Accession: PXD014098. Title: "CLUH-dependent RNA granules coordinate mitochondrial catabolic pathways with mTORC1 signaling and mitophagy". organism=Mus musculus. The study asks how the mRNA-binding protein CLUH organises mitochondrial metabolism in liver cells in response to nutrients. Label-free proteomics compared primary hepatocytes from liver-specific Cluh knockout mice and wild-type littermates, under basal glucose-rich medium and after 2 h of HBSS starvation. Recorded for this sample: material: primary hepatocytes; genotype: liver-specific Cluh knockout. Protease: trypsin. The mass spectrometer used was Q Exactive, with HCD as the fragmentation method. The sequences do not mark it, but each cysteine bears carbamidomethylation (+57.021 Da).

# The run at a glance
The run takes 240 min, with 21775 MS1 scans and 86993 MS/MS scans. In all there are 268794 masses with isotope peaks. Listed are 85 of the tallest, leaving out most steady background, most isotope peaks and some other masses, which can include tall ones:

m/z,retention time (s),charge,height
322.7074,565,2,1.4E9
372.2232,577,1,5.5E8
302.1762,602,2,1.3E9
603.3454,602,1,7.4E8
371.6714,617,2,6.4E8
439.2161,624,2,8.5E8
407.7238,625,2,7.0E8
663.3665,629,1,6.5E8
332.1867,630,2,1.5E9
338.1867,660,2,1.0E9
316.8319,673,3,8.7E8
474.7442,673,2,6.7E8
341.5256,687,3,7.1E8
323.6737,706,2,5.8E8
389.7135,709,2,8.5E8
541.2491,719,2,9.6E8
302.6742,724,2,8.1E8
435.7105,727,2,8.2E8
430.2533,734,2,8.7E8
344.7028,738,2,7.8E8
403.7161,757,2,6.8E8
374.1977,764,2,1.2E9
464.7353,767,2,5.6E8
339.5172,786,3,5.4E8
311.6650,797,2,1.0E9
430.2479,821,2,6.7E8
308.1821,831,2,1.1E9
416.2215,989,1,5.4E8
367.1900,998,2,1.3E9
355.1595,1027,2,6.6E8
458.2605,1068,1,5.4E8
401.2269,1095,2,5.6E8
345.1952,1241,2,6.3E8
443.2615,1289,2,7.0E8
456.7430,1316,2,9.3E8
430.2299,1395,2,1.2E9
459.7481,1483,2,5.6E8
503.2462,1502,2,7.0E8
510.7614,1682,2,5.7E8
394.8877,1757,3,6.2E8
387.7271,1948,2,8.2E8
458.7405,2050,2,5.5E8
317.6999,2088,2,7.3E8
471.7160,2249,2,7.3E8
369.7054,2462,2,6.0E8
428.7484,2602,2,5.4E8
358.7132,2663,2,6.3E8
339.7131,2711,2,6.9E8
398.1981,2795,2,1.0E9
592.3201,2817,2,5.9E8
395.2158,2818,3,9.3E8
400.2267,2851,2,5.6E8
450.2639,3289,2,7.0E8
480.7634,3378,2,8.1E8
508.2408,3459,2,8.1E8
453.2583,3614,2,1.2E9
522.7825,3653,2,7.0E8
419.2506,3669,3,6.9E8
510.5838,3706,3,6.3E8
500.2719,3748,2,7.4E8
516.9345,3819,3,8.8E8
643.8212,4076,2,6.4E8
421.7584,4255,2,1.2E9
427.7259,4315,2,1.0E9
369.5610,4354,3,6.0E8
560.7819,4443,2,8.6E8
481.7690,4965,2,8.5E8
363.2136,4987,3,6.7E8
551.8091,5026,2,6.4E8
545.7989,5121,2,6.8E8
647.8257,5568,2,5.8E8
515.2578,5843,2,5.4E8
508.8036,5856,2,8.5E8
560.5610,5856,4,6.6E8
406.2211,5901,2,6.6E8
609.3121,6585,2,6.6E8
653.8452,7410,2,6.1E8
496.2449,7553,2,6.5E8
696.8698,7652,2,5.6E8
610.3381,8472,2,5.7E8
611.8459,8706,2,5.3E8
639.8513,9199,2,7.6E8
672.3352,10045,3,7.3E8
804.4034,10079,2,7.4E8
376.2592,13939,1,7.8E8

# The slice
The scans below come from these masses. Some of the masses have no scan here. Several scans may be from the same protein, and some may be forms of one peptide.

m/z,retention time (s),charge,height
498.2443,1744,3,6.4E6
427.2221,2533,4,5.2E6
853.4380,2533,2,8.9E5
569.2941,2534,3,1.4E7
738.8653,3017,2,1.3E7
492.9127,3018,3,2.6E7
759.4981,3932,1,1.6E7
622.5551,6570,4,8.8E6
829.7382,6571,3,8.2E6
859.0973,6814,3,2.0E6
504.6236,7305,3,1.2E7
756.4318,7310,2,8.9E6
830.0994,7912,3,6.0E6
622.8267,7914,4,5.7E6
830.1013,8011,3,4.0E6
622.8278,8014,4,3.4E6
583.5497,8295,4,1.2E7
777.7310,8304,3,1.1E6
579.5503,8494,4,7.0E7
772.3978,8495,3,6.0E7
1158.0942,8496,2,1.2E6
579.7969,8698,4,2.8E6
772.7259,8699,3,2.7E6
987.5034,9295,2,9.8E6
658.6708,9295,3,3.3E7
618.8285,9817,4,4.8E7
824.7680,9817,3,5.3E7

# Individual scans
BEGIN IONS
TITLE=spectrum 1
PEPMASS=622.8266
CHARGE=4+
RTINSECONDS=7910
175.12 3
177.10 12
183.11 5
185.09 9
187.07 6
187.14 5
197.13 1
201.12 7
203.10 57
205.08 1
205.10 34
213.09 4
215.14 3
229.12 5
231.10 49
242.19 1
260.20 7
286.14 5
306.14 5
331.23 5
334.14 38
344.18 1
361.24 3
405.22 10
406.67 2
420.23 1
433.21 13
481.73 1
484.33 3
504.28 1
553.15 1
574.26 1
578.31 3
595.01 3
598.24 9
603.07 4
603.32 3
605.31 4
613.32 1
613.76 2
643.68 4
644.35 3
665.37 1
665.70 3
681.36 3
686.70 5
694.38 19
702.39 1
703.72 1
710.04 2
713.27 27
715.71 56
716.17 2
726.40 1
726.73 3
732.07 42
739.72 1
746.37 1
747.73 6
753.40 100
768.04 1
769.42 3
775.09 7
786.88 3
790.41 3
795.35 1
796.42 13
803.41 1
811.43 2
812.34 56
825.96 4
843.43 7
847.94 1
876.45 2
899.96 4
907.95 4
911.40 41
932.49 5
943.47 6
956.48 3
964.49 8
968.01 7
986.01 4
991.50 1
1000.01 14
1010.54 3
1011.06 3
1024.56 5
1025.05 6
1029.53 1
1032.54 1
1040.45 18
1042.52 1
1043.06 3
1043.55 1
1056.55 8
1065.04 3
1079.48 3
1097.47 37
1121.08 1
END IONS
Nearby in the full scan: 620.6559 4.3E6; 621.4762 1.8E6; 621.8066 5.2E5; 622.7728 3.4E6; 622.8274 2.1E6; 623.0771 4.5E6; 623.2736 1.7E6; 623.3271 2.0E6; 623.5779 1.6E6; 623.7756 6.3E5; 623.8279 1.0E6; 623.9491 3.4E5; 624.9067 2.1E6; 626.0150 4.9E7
Assignment: TEISEM[Oxidation]NRNINRLQAEIEALK, high, 90%
Ions assigned:
a2	203.10
b2-18	213.09
b2	231.10
y2-18	242.19
y2	260.20
y3	331.23
b3	344.18
y16^3	643.68
y17^3	686.70
y18^3	715.71
y19^3	753.40
y20^3	796.42
y14-17^2	825.96
y19-17^2	1121.08

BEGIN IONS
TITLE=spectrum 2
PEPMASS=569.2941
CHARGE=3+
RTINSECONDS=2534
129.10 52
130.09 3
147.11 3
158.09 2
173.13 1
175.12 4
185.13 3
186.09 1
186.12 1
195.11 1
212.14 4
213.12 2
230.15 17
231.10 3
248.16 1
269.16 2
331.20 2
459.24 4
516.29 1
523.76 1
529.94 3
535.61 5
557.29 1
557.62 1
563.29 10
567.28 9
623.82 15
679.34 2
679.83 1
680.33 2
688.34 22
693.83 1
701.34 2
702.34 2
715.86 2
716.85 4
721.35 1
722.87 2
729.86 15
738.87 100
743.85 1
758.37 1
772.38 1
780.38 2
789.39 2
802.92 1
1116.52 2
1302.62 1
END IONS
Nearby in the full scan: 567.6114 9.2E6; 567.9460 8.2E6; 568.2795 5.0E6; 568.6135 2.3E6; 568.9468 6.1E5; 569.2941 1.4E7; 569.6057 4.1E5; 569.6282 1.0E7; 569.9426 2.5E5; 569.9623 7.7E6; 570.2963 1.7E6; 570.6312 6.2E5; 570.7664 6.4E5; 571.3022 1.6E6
Assignment: TKTEISEMNRNINR, very high, 99%
Ions assigned:
y1-17	158.09
y1	175.12
b2-18	212.14
b2-17	213.12
b2	230.15
int(TE)	231.10
b3	331.20
y7^2	459.24
y4	516.29
y8^2	523.76
y13^3	535.61
precursor-18^3	563.29
y9^2	567.28
y10^2	623.82
y11-18^2	679.34
y11-17^2	679.83
y11-17^2 iso1	680.33
y11^2	688.34
y12-18^2	729.86
y12^2	738.87
b7-17	772.38
y13^2	802.92
y9-17	1116.52

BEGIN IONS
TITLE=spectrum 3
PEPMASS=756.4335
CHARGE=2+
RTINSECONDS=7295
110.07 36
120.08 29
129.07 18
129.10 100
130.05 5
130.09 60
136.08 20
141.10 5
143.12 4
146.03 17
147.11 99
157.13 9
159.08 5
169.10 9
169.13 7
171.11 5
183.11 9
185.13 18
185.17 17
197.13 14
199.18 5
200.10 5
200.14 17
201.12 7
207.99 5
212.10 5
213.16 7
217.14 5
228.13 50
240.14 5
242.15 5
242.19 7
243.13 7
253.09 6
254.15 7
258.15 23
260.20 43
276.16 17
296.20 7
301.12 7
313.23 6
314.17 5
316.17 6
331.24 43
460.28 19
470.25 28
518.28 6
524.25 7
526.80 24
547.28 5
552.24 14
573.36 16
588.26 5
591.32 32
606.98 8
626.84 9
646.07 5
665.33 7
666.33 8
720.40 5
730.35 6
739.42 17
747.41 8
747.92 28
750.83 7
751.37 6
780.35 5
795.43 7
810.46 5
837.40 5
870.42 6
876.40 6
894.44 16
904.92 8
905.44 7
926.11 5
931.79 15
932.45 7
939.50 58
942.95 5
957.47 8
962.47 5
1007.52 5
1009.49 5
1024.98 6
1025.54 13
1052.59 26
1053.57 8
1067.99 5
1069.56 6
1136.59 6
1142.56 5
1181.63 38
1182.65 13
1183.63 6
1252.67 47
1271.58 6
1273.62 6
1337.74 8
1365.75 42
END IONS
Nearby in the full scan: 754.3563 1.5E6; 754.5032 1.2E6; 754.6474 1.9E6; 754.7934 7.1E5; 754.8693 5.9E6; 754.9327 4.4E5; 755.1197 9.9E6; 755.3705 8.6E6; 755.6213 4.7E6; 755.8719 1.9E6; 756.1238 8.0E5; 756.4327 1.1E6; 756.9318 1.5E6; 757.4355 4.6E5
Assignment: NINRLQAEIEALK, very high, 99%
Ions assigned:
y1-18	129.10
y1-17	130.09
y1	147.11
int(AL-28)	157.13
int(AL)	185.13
int(QA)	200.10
a2	200.14
b2	228.13
y2-18	242.19
int(EI)	243.13
y2	260.20
y3-18	313.23
int(AEI)	314.17
y3	331.24
y4	460.28
b8^2	470.25
b9-17^2	518.28
b9^2	526.80
y5	573.36
b10^2	591.32
b11^2	626.84
b6	739.42
precursor-17^2	747.92
b7	810.46
b8	939.50
b9	1052.59
b10	1181.63
b11	1252.67
b12	1365.75

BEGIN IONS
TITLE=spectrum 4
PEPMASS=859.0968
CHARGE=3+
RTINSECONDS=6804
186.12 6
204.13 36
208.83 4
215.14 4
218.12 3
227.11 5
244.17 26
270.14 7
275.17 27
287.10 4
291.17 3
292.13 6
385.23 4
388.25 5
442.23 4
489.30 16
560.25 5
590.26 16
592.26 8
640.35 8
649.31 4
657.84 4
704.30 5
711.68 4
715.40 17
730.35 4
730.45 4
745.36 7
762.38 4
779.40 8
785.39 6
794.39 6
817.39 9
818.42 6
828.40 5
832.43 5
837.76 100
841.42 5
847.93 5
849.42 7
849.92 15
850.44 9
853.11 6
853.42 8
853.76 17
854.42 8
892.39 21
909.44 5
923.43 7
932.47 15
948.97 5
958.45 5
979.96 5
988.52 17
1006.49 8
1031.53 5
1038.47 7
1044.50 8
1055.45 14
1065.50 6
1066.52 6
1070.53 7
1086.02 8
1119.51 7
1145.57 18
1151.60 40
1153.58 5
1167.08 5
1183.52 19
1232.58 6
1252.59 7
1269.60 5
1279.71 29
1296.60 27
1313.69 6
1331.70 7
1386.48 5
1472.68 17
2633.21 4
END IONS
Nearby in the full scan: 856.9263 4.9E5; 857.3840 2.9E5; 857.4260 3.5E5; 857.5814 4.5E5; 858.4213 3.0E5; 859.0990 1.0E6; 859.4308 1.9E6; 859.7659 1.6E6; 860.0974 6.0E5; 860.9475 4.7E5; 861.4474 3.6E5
Assignment: SRAEAETM[Oxidation]YQIKYEELQTLAGK, very high, 99%
Ions assigned:
y2-18	186.12
y2	204.13
b2-17	227.11
y3	275.17
y4	388.25
y5	489.30
b10^2	592.26
y11^2	640.35
y7	730.45
b7	745.36
b13^2	794.39
precursor-64^3	837.76
precursor-17^3	853.42
precursor-17^3 iso1	853.76
b8	892.39
b15^2	923.43
b16^2	979.96
y9	988.52
b9	1055.45
y18^2	1066.52
b18-17^2	1086.02
b10-64	1119.51
y10	1151.60
b10	1183.52
y11	1279.71
b11	1296.60

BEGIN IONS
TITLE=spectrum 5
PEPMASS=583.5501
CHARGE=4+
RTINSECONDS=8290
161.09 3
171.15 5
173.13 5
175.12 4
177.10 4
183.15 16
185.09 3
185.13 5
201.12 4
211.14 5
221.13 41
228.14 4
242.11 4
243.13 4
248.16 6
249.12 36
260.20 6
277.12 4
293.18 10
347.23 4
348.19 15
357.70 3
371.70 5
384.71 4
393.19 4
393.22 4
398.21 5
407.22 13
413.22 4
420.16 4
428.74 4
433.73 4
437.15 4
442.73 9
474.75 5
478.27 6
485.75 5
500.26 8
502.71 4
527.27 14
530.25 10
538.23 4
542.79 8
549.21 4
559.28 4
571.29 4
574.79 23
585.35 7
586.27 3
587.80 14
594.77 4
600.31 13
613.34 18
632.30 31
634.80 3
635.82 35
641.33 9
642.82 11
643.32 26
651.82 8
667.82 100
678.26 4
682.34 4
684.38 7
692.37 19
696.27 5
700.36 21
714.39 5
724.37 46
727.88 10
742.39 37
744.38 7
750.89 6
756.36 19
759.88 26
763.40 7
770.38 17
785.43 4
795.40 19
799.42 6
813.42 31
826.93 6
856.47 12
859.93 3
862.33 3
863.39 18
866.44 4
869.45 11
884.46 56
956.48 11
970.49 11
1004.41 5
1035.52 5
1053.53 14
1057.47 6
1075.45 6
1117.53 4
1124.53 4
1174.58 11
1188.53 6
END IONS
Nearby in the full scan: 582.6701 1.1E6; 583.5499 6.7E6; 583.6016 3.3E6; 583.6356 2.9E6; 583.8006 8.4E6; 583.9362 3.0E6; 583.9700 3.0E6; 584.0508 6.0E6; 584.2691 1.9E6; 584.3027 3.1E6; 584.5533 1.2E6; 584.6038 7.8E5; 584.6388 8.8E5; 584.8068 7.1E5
Assignment: GQRASLEAAIADAEQRGEM[Oxidation]AIK, very high, 99%
Ions assigned:
int(SL-28)	173.13
int(AI)	185.13
int(SL)	201.12
int(LE)	243.13
y2	260.20
b7^2	371.70
b8-18^2	398.21
b8^2	407.22
b4	413.22
b9-18^2	433.73
b9^2	442.73
y8^2	474.75
y4	478.27
b5	500.26
y10-64^2	542.79
y10^2	574.79
a6	585.35
y11-64^2	600.31
b6	613.34
y11^2	632.30
y12-64^2	635.82
y12^2	667.82
y13-64^2	692.37
a7	714.39
y13^2	724.37
y14-64^2	727.88
b7	742.39
y14^2	759.88
y15-64^2	763.40
a8	785.43
y15^2	795.40
b8	813.42
a9	856.47
y16^2	859.93
b9-18	866.44
b9	884.46
Probably co-isolated: TSACFEPSLDYMVTK (3+), giving y2 248.16, y3 347.23, b4 420.16, y5 641.33, b6 696.27, y6 756.36, y7 869.45, y8 956.48, y9 1053.53

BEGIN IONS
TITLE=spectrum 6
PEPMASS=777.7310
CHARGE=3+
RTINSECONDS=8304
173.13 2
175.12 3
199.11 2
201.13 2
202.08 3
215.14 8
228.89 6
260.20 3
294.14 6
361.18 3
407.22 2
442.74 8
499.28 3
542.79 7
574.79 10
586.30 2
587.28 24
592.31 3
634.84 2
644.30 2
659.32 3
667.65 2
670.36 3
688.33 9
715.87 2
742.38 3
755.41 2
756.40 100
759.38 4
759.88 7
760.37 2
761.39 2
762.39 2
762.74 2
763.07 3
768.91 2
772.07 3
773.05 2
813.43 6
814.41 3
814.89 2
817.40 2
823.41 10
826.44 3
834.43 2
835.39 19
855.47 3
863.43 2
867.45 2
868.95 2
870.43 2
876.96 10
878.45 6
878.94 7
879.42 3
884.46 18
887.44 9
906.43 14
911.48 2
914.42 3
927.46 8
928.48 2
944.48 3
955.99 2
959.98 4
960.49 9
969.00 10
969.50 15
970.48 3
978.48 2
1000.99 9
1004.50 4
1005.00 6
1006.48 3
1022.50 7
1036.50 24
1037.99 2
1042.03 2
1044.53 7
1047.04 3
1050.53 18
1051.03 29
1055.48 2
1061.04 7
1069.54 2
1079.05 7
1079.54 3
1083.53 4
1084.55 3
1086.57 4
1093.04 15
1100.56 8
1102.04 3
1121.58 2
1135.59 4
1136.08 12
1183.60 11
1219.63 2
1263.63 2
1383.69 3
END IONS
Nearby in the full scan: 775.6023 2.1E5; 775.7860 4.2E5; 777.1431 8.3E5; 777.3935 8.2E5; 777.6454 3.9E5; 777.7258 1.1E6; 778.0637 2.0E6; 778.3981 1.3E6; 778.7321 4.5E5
The same neutral mass as scan 5, in a different charge state and at about the same time. Recurring here: scan 5's b7, b8, b8^2, b9, b9^2, y2, y10^2 and y14^2.
Assignment: GQRASLEAAIADAEQRGEM[Oxidation]AIK, very high, 99%
Ions assigned:
y2	260.20
b8^2	407.22
b9^2	442.74
b10^2	499.28
y10-64^2	542.79
y10^2	574.79
b12^2	592.31
y12-17^2	659.32
b7	742.38
precursor-64^3	756.40
y14^2	759.88
precursor-17^3	772.07
b8	813.43
b16^2	834.43
b9	884.46
b18^2	927.46
y18^2	959.98
b19^2	1000.99
b20^2	1036.50
b21^2	1093.04
b12	1183.60
b14	1383.69

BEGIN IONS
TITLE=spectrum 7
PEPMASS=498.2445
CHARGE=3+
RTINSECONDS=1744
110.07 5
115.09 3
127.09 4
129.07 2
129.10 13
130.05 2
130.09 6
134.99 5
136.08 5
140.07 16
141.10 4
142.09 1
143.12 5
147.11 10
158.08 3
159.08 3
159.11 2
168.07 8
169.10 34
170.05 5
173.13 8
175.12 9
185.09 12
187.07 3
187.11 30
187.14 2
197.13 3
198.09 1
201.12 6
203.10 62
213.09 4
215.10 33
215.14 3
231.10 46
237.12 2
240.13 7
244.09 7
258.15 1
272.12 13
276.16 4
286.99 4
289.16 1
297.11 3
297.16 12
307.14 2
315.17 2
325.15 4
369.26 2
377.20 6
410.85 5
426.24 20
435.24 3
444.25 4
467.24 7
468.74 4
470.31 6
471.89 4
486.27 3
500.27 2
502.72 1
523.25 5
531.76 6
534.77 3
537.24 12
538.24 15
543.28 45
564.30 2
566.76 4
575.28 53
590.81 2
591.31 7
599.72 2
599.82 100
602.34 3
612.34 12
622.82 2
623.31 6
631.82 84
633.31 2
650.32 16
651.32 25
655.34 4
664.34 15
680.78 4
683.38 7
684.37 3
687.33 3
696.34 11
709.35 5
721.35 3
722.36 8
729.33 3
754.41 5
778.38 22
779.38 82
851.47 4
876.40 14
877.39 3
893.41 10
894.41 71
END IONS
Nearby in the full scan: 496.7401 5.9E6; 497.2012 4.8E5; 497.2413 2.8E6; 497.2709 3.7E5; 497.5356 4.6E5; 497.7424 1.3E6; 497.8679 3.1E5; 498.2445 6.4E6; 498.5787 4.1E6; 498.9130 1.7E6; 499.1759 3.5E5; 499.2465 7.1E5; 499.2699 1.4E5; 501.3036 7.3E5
Assignment: TEISEM[Oxidation]NRNINR, very high, 99%
Ions assigned:
y1	175.12
a2	203.10
b2-18	213.09
b2	231.10
y2	289.16
y7-64^2	435.24
y7^2	467.24
y8-17^2	523.25
y8^2	531.76
b9-18^2	537.24
y9-64^2	543.28
y9-17^2	566.76
y9^2	575.28
y10-64^2	599.82
y10-18^2	622.82
y10^2	631.82
y11-64^2	664.34
y11-18^2	687.33
y11^2	696.34

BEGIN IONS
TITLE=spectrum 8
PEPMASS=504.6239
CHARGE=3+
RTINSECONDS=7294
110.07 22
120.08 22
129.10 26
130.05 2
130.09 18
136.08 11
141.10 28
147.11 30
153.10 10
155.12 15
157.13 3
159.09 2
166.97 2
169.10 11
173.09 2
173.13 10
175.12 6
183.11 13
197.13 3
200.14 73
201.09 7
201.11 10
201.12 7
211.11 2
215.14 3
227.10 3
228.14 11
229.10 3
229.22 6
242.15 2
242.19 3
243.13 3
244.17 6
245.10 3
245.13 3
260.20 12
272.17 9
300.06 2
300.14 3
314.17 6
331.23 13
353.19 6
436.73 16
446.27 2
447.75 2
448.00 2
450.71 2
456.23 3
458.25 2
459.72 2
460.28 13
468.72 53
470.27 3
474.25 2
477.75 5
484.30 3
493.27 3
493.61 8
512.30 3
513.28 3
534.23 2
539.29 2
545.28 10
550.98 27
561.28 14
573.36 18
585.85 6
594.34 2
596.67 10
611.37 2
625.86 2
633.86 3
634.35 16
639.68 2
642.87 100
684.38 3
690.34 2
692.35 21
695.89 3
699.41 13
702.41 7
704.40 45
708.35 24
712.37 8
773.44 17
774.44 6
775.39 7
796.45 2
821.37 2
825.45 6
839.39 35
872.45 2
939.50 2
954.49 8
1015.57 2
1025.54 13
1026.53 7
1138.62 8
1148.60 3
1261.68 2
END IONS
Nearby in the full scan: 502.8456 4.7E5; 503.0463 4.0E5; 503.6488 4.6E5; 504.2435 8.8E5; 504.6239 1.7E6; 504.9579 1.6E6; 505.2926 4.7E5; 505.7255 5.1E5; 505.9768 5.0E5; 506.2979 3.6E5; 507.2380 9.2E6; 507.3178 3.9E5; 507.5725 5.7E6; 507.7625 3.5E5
The same neutral mass as scan 3, at another charge and at about the same time. Recurring here: that scan's b2, b8, y1, y2, y3, y4 and y5.
Assignment: NINRLQAEIEALK, very high, 99%
Ions assigned:
y1-18	129.10
y1-17	130.09
y1	147.11
a2	200.14
b2-17	211.11
b2	228.14
y2-18	242.19
y2	260.20
int(AEI)	314.17
y3	331.23
y4	460.28
int(NRLQ)	512.30
y5	573.36
y10^2	585.85
b5-17	594.34
b5	611.37
y11-18^2	633.86
y11-17^2	634.35
y11^2	642.87
y12^2	699.41
y6	702.41
y7	773.44
b8	939.50

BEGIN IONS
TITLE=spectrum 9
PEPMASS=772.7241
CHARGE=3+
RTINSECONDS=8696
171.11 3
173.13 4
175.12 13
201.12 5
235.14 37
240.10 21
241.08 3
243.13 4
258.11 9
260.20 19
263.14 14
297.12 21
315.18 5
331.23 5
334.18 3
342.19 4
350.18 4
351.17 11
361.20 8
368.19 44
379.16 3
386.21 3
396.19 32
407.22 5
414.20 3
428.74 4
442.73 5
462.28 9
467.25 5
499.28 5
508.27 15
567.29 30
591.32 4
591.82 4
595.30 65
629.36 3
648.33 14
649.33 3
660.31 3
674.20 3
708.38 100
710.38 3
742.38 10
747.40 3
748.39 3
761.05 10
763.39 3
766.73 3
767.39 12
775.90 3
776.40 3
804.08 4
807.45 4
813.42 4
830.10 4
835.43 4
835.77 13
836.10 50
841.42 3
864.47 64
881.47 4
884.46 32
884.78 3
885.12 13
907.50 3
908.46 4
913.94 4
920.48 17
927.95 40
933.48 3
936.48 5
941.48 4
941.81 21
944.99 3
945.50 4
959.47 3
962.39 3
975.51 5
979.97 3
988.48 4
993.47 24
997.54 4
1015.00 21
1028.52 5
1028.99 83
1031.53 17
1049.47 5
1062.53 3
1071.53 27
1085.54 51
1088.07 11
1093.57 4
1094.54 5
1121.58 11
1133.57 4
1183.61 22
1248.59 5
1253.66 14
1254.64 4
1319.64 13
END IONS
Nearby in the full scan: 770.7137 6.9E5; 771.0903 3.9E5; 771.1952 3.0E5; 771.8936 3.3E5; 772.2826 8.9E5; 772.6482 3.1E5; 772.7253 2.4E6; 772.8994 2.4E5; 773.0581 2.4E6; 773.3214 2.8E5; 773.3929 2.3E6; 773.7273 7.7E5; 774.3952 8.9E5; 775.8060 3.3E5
Relative to scan 6, the neutral mass is about 15.02 Da lighter. The peaks in common include that scan's b7, b8, b8^2, b9, b9^2, b10^2, b12 and y2. Moved by the same mass, divided by the ion's charge: that scan's b19^2 to 993.47, b20^2 to 1028.99, b21^2 to 1085.54, y10^2 to 567.29.
Assignment: GQRASLEAAIADAEQ[Deamidated]RGEMAIK, high, 90%
Ions assigned:
int(ADA)	258.11
y2	260.20
int(RAS)	315.18
y3	331.23
b3	342.19
b8^2	407.22
b9^2	442.73
y4	462.28
y8^2	467.25
b10^2	499.28
y10^2	567.29
y5	591.32
y6	648.33
y12^2	660.31
b7	742.38
precursor-18^3	766.73
b8	813.42
b9	884.46
b18^2	927.95
y8	933.48
b19^2	993.47
b10	997.54
b20^2	1028.99
y9	1062.53
b21^2	1085.54
y21-17^2	1121.58
y10	1133.57
b12	1183.61
y11	1248.59
b13	1254.64
y12	1319.64

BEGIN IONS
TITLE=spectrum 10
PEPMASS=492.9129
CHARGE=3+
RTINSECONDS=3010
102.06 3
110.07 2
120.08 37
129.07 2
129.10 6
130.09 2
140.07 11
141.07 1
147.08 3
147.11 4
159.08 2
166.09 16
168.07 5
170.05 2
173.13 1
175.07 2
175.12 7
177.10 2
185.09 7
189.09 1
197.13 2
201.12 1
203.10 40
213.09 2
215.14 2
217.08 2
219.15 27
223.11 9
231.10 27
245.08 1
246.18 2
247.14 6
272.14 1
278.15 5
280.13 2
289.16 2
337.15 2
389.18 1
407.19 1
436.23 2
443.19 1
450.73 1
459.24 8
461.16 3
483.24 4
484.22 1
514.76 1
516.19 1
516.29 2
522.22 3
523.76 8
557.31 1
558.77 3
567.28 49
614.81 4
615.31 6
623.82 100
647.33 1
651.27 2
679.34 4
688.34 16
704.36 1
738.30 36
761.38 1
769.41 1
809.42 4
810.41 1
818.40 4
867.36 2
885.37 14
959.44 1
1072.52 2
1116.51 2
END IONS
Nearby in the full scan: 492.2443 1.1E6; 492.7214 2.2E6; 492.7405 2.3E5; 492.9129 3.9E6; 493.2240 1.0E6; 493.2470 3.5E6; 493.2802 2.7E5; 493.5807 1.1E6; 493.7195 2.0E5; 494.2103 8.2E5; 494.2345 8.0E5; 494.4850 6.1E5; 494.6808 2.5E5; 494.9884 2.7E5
Relative to scan 7, the neutral mass is about 15.99 Da lighter. Recurring here: scan 7's b2, y1 and y2. Shifted by that mass, divided by the ion's charge: scan 7's y7^2 to 459.24, y8^2 to 523.76, y9^2 to 567.28, y10^2 to 623.82, y11^2 to 688.34.
Assignment: TEISEMNRNINR, very high, 99%
Ions assigned:
imm(E)	102.06
int(IS-28)	173.13
y1	175.12
int(SE-28)	189.09
int(IS)	201.12
a2	203.10
b2-18	213.09
int(SE)	217.08
b2	231.10
y2-17	272.14
y2	289.16
y7-17^2	450.73
y7^2	459.24
y8-18^2	514.76
y4	516.29
y8^2	523.76
y9-17^2	558.77
y9^2	567.28
y10-18^2	614.81
y10-17^2	615.31
y10^2	623.82
y11-18^2	679.34
y11^2	688.34
y6-17	769.41

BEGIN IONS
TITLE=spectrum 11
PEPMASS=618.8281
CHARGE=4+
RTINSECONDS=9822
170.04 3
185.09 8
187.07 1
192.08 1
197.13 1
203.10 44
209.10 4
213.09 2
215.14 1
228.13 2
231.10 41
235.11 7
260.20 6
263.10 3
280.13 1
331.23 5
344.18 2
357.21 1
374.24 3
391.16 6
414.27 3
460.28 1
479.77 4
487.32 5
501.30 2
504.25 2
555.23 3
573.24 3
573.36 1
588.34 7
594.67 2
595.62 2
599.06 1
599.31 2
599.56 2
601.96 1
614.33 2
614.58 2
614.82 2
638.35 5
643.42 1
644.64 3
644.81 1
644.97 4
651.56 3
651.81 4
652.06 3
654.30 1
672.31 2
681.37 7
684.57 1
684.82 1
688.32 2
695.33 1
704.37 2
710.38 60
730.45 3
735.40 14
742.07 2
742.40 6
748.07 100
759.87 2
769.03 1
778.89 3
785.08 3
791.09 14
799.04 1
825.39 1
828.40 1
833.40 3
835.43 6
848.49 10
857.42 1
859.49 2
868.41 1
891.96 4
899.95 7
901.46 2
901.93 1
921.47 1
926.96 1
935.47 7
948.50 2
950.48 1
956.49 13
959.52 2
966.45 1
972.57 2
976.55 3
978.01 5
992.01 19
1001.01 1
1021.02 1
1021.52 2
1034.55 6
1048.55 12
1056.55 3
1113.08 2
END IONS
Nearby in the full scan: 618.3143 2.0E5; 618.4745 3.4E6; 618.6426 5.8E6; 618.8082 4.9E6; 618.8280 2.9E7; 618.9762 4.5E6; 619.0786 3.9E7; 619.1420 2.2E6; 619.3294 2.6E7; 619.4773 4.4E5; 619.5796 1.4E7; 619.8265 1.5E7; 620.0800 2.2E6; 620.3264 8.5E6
Relative to scan 1, this peptide measures about 15.99 Da lighter. The peaks in common include that scan's b2, b3, y2 and y3. Shifted by that mass, divided by the ion's charge: scan 1's y16^3 to 638.35, y17^3 to 681.37, y18^3 to 710.38, y19^3 to 748.07, y20^3 to 791.09.
Assignment: TEISEMNRNINRLQAEIEALK, very high, 99%
Ions assigned:
a2	203.10
b2-18	213.09
int(NI)	228.13
b2	231.10
y2	260.20
y3	331.23
b3	344.18
y4	460.28
y5	573.36
y15^3	594.67
precursor-18^4	614.33
precursor-17^4	614.58
precursor-17^4 iso1	614.82
y16^3	638.35
b11^2	651.81
y17^3	681.37
y18^3	710.38
y19^3	748.07
y20^3	791.09
b16^2	950.48
y18-17^2	1056.55

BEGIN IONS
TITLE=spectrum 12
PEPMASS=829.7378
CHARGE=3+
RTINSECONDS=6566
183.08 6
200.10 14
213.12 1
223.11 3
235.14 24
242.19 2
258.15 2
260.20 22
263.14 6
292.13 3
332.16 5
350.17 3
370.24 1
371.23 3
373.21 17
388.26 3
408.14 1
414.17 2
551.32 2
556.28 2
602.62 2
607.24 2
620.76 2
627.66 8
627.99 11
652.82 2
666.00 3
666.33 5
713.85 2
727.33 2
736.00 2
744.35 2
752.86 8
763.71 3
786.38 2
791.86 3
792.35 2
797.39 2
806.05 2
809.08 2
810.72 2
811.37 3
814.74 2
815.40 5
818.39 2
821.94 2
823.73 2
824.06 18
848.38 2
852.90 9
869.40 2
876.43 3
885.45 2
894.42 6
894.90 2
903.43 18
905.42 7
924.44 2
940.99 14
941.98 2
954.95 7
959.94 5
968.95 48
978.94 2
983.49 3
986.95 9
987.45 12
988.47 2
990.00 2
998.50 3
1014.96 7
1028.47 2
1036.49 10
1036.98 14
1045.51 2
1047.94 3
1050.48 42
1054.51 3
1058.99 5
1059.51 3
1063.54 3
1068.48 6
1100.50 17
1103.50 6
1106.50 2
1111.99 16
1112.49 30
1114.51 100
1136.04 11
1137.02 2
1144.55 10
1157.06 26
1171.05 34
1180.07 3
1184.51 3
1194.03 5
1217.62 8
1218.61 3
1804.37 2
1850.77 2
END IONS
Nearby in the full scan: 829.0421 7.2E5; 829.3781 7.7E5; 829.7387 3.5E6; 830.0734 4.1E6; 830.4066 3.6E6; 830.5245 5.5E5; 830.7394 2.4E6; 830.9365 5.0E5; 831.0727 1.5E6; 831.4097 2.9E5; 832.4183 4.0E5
Assignment: AQYEDIANRSRAEAETMYQIK, very high, 99%
Ions assigned:
b2-17	183.08
b2	200.10
y2-18	242.19
y2	260.20
int(QY)	292.13
y3-18	370.24
y3-17	371.23
y3	388.26
int(YED)	408.14
y4	551.32
b11^2	652.82
y12^2	713.85
b13-17^2	744.35
b13^2	752.86
precursor-18^3	823.73
precursor-17^3	824.06
b15^2	852.90
b16-18^2	894.42
b16-17^2	894.90
b16^2	903.43
y16^2	940.99
b17-18^2	959.94
b17^2	968.95
y8	983.49
y17^2	998.50
b18^2	1050.48
y18-17^2	1054.51
b19^2	1114.51
y19-17^2	1136.04
y19^2	1144.55
b20^2	1171.05

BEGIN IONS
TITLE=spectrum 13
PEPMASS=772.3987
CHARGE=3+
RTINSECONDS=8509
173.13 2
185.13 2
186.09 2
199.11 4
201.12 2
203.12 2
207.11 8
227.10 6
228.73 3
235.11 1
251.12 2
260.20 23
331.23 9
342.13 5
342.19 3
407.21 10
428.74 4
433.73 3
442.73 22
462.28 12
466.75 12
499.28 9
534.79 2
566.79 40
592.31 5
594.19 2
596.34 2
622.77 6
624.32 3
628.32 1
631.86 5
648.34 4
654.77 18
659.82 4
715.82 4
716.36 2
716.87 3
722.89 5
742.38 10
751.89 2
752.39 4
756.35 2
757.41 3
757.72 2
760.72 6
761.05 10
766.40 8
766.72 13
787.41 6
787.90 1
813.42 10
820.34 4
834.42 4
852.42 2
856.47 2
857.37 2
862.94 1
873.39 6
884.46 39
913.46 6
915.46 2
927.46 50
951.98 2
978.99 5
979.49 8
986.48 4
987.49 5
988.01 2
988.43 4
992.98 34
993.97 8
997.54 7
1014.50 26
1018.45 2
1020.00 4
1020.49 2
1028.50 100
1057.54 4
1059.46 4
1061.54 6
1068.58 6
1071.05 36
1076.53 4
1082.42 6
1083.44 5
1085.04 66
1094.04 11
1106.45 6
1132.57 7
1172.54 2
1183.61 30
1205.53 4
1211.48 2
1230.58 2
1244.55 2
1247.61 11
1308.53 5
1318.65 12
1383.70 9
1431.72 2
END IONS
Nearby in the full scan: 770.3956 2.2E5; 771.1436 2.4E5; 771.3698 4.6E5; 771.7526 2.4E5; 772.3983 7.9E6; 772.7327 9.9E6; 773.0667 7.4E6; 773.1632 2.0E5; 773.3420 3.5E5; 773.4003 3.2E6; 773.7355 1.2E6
Against scan 9, the neutral mass is about 0.98 Da lighter. The peaks in common include scan 9's b9^2, b10, b10^2, b12, y2, y3, y4 and y6. Moved by the same mass, divided by the ion's charge: that scan's b18^2 to 927.46, b19^2 to 992.98, b20^2 to 1028.50, b21^2 to 1085.04, y8^2 to 466.75.
Assignment: GQRASLEAAIADAEQRGEMAIK, very high, 99%
Ions assigned:
int(SL-28)	173.13
int(AI)	185.13
b2	186.09
int(SL)	201.12
y2	260.20
y3	331.23
b3	342.19
b8^2	407.21
b9-18^2	433.73
b9^2	442.73
y4	462.28
y8^2	466.75
b10^2	499.28
b11^2	534.79
y10^2	566.79
b12^2	592.31
y6	648.34
y12^2	659.82
y13^2	716.36
b7	742.38
y14^2	751.89
precursor-18^3	766.40
precursor-17^3	766.72
y15^2	787.41
b8	813.42
b16^2	834.42
a9	856.47
b17^2	862.94
b9	884.46
y8-17	915.46
b18^2	927.46
y18^2	951.98
y19-17^2	978.99
y19-17^2 iso1	979.49
y19^2	987.49
b19^2	992.98
b10	997.54
b20-17^2	1020.00
b20^2	1028.50
y9	1061.54
b11	1068.58
b21-17^2	1076.53
b21^2	1085.04
y10	1132.57
b12	1183.61
y11-17	1230.58
y11	1247.61
y12	1318.65
b14	1383.70
y13	1431.72

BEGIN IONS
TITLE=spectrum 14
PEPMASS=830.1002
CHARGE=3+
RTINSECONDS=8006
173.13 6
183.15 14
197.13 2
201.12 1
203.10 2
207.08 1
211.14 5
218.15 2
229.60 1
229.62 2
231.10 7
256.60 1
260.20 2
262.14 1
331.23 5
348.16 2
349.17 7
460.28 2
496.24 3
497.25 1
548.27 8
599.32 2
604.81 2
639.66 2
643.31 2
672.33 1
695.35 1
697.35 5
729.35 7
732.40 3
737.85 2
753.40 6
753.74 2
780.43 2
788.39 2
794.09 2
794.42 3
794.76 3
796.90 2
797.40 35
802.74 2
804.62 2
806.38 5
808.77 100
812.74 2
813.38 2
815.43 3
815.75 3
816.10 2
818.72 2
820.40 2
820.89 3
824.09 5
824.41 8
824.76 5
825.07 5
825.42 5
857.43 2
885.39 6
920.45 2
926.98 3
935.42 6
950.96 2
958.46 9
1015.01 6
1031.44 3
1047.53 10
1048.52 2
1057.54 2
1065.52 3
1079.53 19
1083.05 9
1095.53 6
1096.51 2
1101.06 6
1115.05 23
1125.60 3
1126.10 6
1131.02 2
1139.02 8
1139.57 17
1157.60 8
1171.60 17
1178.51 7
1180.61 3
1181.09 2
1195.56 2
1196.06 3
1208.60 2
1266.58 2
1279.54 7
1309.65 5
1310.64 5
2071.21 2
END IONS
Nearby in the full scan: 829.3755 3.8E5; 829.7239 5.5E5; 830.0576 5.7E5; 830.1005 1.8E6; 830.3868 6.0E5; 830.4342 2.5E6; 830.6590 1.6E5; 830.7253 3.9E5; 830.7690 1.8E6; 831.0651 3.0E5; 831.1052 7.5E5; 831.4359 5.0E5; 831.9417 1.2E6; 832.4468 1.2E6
Same neutral mass as scan 1, at another charge, but 2 min later. Shared peaks include that scan's b2, y2, y3 and y19^3.
Assignment: TEISEM[Oxidation]NRNINRLQAEIEALK, high, 90%
Ions assigned:
a2	203.10
b2	231.10
y2	260.20
y3	331.23
y4	460.28
b12-17^2	729.35
y19^3	753.40
precursor-64^3	808.77
precursor-18^3	824.09
b16^2	958.46
b17^2	1015.01
b18^2	1079.53
b19^2	1115.05
b20^2	1171.60

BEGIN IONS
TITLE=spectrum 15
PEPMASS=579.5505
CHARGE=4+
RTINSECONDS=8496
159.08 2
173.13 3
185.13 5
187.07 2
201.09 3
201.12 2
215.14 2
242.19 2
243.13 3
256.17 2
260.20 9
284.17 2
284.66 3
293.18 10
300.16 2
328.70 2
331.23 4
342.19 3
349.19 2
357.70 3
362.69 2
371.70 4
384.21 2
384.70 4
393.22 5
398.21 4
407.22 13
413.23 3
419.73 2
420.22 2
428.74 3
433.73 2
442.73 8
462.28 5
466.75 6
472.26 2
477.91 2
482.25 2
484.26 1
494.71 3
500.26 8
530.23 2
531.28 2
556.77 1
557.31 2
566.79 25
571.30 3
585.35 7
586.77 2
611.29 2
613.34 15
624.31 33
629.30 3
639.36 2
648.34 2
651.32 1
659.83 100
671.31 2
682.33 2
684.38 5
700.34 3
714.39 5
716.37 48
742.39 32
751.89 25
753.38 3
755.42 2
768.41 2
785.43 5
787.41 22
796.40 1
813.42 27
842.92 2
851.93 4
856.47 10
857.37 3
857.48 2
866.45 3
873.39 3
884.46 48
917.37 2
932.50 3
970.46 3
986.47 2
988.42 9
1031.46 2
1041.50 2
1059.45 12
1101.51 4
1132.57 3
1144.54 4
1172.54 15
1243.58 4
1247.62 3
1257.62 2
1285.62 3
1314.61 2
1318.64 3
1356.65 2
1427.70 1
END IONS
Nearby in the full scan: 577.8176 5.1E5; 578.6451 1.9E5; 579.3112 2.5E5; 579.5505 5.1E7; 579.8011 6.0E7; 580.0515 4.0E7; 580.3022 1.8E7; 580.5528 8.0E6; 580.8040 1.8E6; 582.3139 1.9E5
Same neutral mass as scan 13, at another charge and at about the same time. Recurring here: that scan's y8^2, y10^2, y11, y12, y12^2, y13^2, y14^2 and y15^2.
Assignment: GQRASLEAAIADAEQRGEMAIK, very high, 99%
Ions assigned:
int(AS)	159.08
int(SL-28)	173.13
int(AI)	185.13
int(AD)	187.07
int(EA)	201.09
int(SL)	201.12
int(LE-28)	215.14
y2-18	242.19
int(LE)	243.13
int(AAI)	256.17
y2	260.20
int(IAD)	300.16
y3	331.23
b3	342.19
b7-18^2	362.69
b7^2	371.70
b8-18^2	398.21
b8^2	407.22
b4	413.23
b9-18^2	433.73
b9^2	442.73
y4	462.28
y8^2	466.75
a5	472.26
y13^3	477.91
b5-18	482.25
b5	500.26
y9^2	531.28
y10^2	566.79
a6	585.35
b6	613.34
y11^2	624.31
y6	648.34
y12-17^2	651.32
y12^2	659.83
a7	714.39
y13^2	716.37
b7	742.39
y14^2	751.89
a8	785.43
y15^2	787.41
b8-17	796.40
b8	813.42
y16-18^2	842.92
y16^2	851.93
a9	856.47
b9-18	866.45
b9	884.46
y8	932.50
y11	1247.62
y12	1318.64

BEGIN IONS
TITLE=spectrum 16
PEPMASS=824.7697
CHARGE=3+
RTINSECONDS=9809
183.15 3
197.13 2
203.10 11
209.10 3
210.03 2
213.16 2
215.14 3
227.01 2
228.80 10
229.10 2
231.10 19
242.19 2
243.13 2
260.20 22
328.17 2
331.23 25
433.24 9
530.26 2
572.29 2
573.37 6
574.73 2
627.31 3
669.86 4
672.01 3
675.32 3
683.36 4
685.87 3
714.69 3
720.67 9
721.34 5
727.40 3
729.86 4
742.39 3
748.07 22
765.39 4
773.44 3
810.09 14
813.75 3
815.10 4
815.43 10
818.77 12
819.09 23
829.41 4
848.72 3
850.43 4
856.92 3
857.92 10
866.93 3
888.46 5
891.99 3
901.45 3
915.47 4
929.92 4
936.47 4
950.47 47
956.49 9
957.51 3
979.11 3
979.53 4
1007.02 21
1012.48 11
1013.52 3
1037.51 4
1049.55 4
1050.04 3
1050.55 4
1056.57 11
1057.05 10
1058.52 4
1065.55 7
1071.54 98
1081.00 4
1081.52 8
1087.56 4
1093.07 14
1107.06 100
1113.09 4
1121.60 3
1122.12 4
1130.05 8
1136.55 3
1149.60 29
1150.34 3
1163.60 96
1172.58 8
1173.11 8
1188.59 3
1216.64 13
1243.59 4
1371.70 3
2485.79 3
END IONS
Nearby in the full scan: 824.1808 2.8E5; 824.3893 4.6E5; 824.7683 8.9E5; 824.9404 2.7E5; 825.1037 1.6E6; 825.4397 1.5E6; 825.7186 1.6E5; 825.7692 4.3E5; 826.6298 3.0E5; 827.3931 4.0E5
Same neutral mass as scan 11, at another charge and at about the same time. Shared peaks include scan 11's b2, b16^2, y2, y3, y5 and y19^3.
Assignment: TEISEMNRNINRLQAEIEALK, high, 90%
Ions assigned:
a2	203.10
int(EI-28)	215.14
b2	231.10
y2-18	242.19
int(EI)	243.13
y2	260.20
y3	331.23
y5	573.37
b12-17^2	721.34
b12^2	729.86
y19^3	748.07
y7	773.44
precursor-18^3	818.77
precursor-17^3	819.09
b14^2	850.43
b16^2	950.47
b17^2	1007.02
b18^2	1071.54
b19^2	1107.06
y19-17^2	1113.09
y19^2	1121.60
b20^2	1163.60

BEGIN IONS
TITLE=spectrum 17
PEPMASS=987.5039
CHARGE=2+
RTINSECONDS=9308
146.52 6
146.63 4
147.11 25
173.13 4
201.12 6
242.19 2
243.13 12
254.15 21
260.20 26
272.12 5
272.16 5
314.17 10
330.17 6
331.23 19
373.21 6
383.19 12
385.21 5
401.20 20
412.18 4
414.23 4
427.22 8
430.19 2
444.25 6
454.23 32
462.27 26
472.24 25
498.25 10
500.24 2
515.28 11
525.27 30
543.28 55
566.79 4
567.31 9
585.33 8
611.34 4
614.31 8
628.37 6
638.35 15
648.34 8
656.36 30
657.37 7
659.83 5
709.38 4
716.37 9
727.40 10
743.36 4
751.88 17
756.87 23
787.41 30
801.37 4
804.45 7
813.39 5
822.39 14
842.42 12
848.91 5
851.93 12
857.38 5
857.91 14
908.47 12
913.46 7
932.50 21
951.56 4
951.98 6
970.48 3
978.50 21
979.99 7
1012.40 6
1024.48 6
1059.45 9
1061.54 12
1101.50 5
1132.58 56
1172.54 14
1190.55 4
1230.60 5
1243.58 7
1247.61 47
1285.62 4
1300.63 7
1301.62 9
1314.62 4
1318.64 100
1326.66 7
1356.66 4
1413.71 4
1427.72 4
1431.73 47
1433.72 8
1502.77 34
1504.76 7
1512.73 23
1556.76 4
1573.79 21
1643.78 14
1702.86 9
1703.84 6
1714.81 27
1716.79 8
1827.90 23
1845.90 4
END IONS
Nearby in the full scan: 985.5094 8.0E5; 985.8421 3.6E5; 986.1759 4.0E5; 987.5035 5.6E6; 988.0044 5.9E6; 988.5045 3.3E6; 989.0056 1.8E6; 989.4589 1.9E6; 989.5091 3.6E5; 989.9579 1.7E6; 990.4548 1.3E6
Relative to scan 15, this peptide measures about 341.18 Da lighter. The peaks in common include that scan's y10^2, y11, y12, y12^2, y13^2, y14^2, y15^2 and y16^2. Moved by the same mass: scan 15's b6 to 272.16 (b3 here), b7 to 401.20 (b4 here), b8 to 472.24 (b5 here), b9 to 543.28 (b6 here).
Assignment: ASLEAAIADAEQRGEMAIK, very high, 99%
Ions assigned:
y1	147.11
int(SL-28)	173.13
int(SL)	201.12
y2-18	242.19
int(LE)	243.13
b3-18	254.15
y2	260.20
int(EAA)	272.12
b3	272.16
int(LEA)	314.17
int(SLE)	330.17
y3	331.23
a4	373.21
b4-18	383.19
int(LEAA)	385.21
b4	401.20
a5	444.25
b5-18	454.23
y4	462.27
b5	472.24
a6	515.28
b6-18	525.27
b6	543.28
y10^2	566.79
a7	628.37
b7-18	638.35
y6	648.34
b7	656.36
y12^2	659.83
b8-18	709.38
y13^2	716.37
b8	727.40
y14-17^2	743.36
y14^2	751.88
b15^2	756.87
y15^2	787.41
y7	804.45
b16-18^2	813.39
b16^2	822.39
b9	842.42
b17-18^2	848.91
y16^2	851.93
b17^2	857.91
y17^2	908.47
b10	913.46
y8	932.50
y18^2	951.98
precursor-18^2	978.50
b11-18	1024.48
y9	1061.54
y10	1132.58
y11	1247.61
y12-18	1300.63
y12-17	1301.62
y12	1318.64
b13	1326.66
y13-18	1413.71
y13	1431.73
y14	1502.77
b15	1512.73
y15-17	1556.76
y15	1573.79
b16	1643.78
y16	1702.86
b17	1714.81
b18	1827.90

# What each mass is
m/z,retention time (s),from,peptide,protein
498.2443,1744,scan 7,TEISEM[Oxidation]NRNINR,Krt8 (or a close relative)
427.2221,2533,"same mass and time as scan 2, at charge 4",TKTEISEMNRNINR,Krt8 (or a close relative)
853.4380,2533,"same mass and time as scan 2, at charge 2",TKTEISEMNRNINR,Krt8 (or a close relative)
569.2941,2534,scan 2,TKTEISEMNRNINR,Krt8 (or a close relative)
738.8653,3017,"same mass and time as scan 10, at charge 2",TEISEMNRNINR,Krt8 (or a close relative)
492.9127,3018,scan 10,TEISEMNRNINR,Krt8 (or a close relative)
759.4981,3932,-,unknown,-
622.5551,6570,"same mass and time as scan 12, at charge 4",AQYEDIANRSRAEAETMYQIK,Krt8 (or a close relative)
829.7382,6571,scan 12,AQYEDIANRSRAEAETMYQIK,Krt8 (or a close relative)
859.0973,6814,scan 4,SRAEAETM[Oxidation]YQIKYEELQTLAGK,Krt8 (or a close relative)
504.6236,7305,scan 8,NINRLQAEIEALK,Krt8 (or a close relative)
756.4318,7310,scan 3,NINRLQAEIEALK,Krt8 (or a close relative)
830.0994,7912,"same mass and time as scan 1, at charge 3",TEISEM[Oxidation]NRNINRLQAEIEALK,Krt8 (or a close relative)
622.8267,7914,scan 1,TEISEM[Oxidation]NRNINRLQAEIEALK,Krt8 (or a close relative)
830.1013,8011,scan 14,TEISEM[Oxidation]NRNINRLQAEIEALK,Krt8 (or a close relative)
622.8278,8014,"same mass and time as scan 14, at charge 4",TEISEM[Oxidation]NRNINRLQAEIEALK,Krt8 (or a close relative)
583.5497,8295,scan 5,GQRASLEAAIADAEQRGEM[Oxidation]AIK,Krt8 (or a close relative)
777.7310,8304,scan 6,GQRASLEAAIADAEQRGEM[Oxidation]AIK,Krt8 (or a close relative)
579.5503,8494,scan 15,GQRASLEAAIADAEQRGEMAIK,Krt8 (or a close relative)
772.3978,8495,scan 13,GQRASLEAAIADAEQRGEMAIK,Krt8 (or a close relative)
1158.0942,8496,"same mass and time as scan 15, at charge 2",GQRASLEAAIADAEQRGEMAIK,Krt8 (or a close relative)
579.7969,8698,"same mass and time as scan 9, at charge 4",GQRASLEAAIADAEQ[Deamidated]RGEMAIK,Krt8 (or a close relative)
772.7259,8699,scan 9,GQRASLEAAIADAEQ[Deamidated]RGEMAIK,Krt8 (or a close relative)
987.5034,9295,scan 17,ASLEAAIADAEQRGEMAIK,Krt8 (or a close relative)
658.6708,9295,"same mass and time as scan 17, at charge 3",ASLEAAIADAEQRGEMAIK,Krt8 (or a close relative)
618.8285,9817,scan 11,TEISEMNRNINRLQAEIEALK,Krt8 (or a close relative)
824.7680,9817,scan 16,TEISEMNRNINRLQAEIEALK,Krt8 (or a close relative)

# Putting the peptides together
- Scans 1, 2, 3, 4, 5, 6, 7, 8, 9, 10, 11, 12, 13, 14, 15, 16 and 17: 8 peptides of Keratin, type II cytoskeletal 8 (Krt8, P11679). These scans cover residues 271-301 and 309-353 of its 490 residues.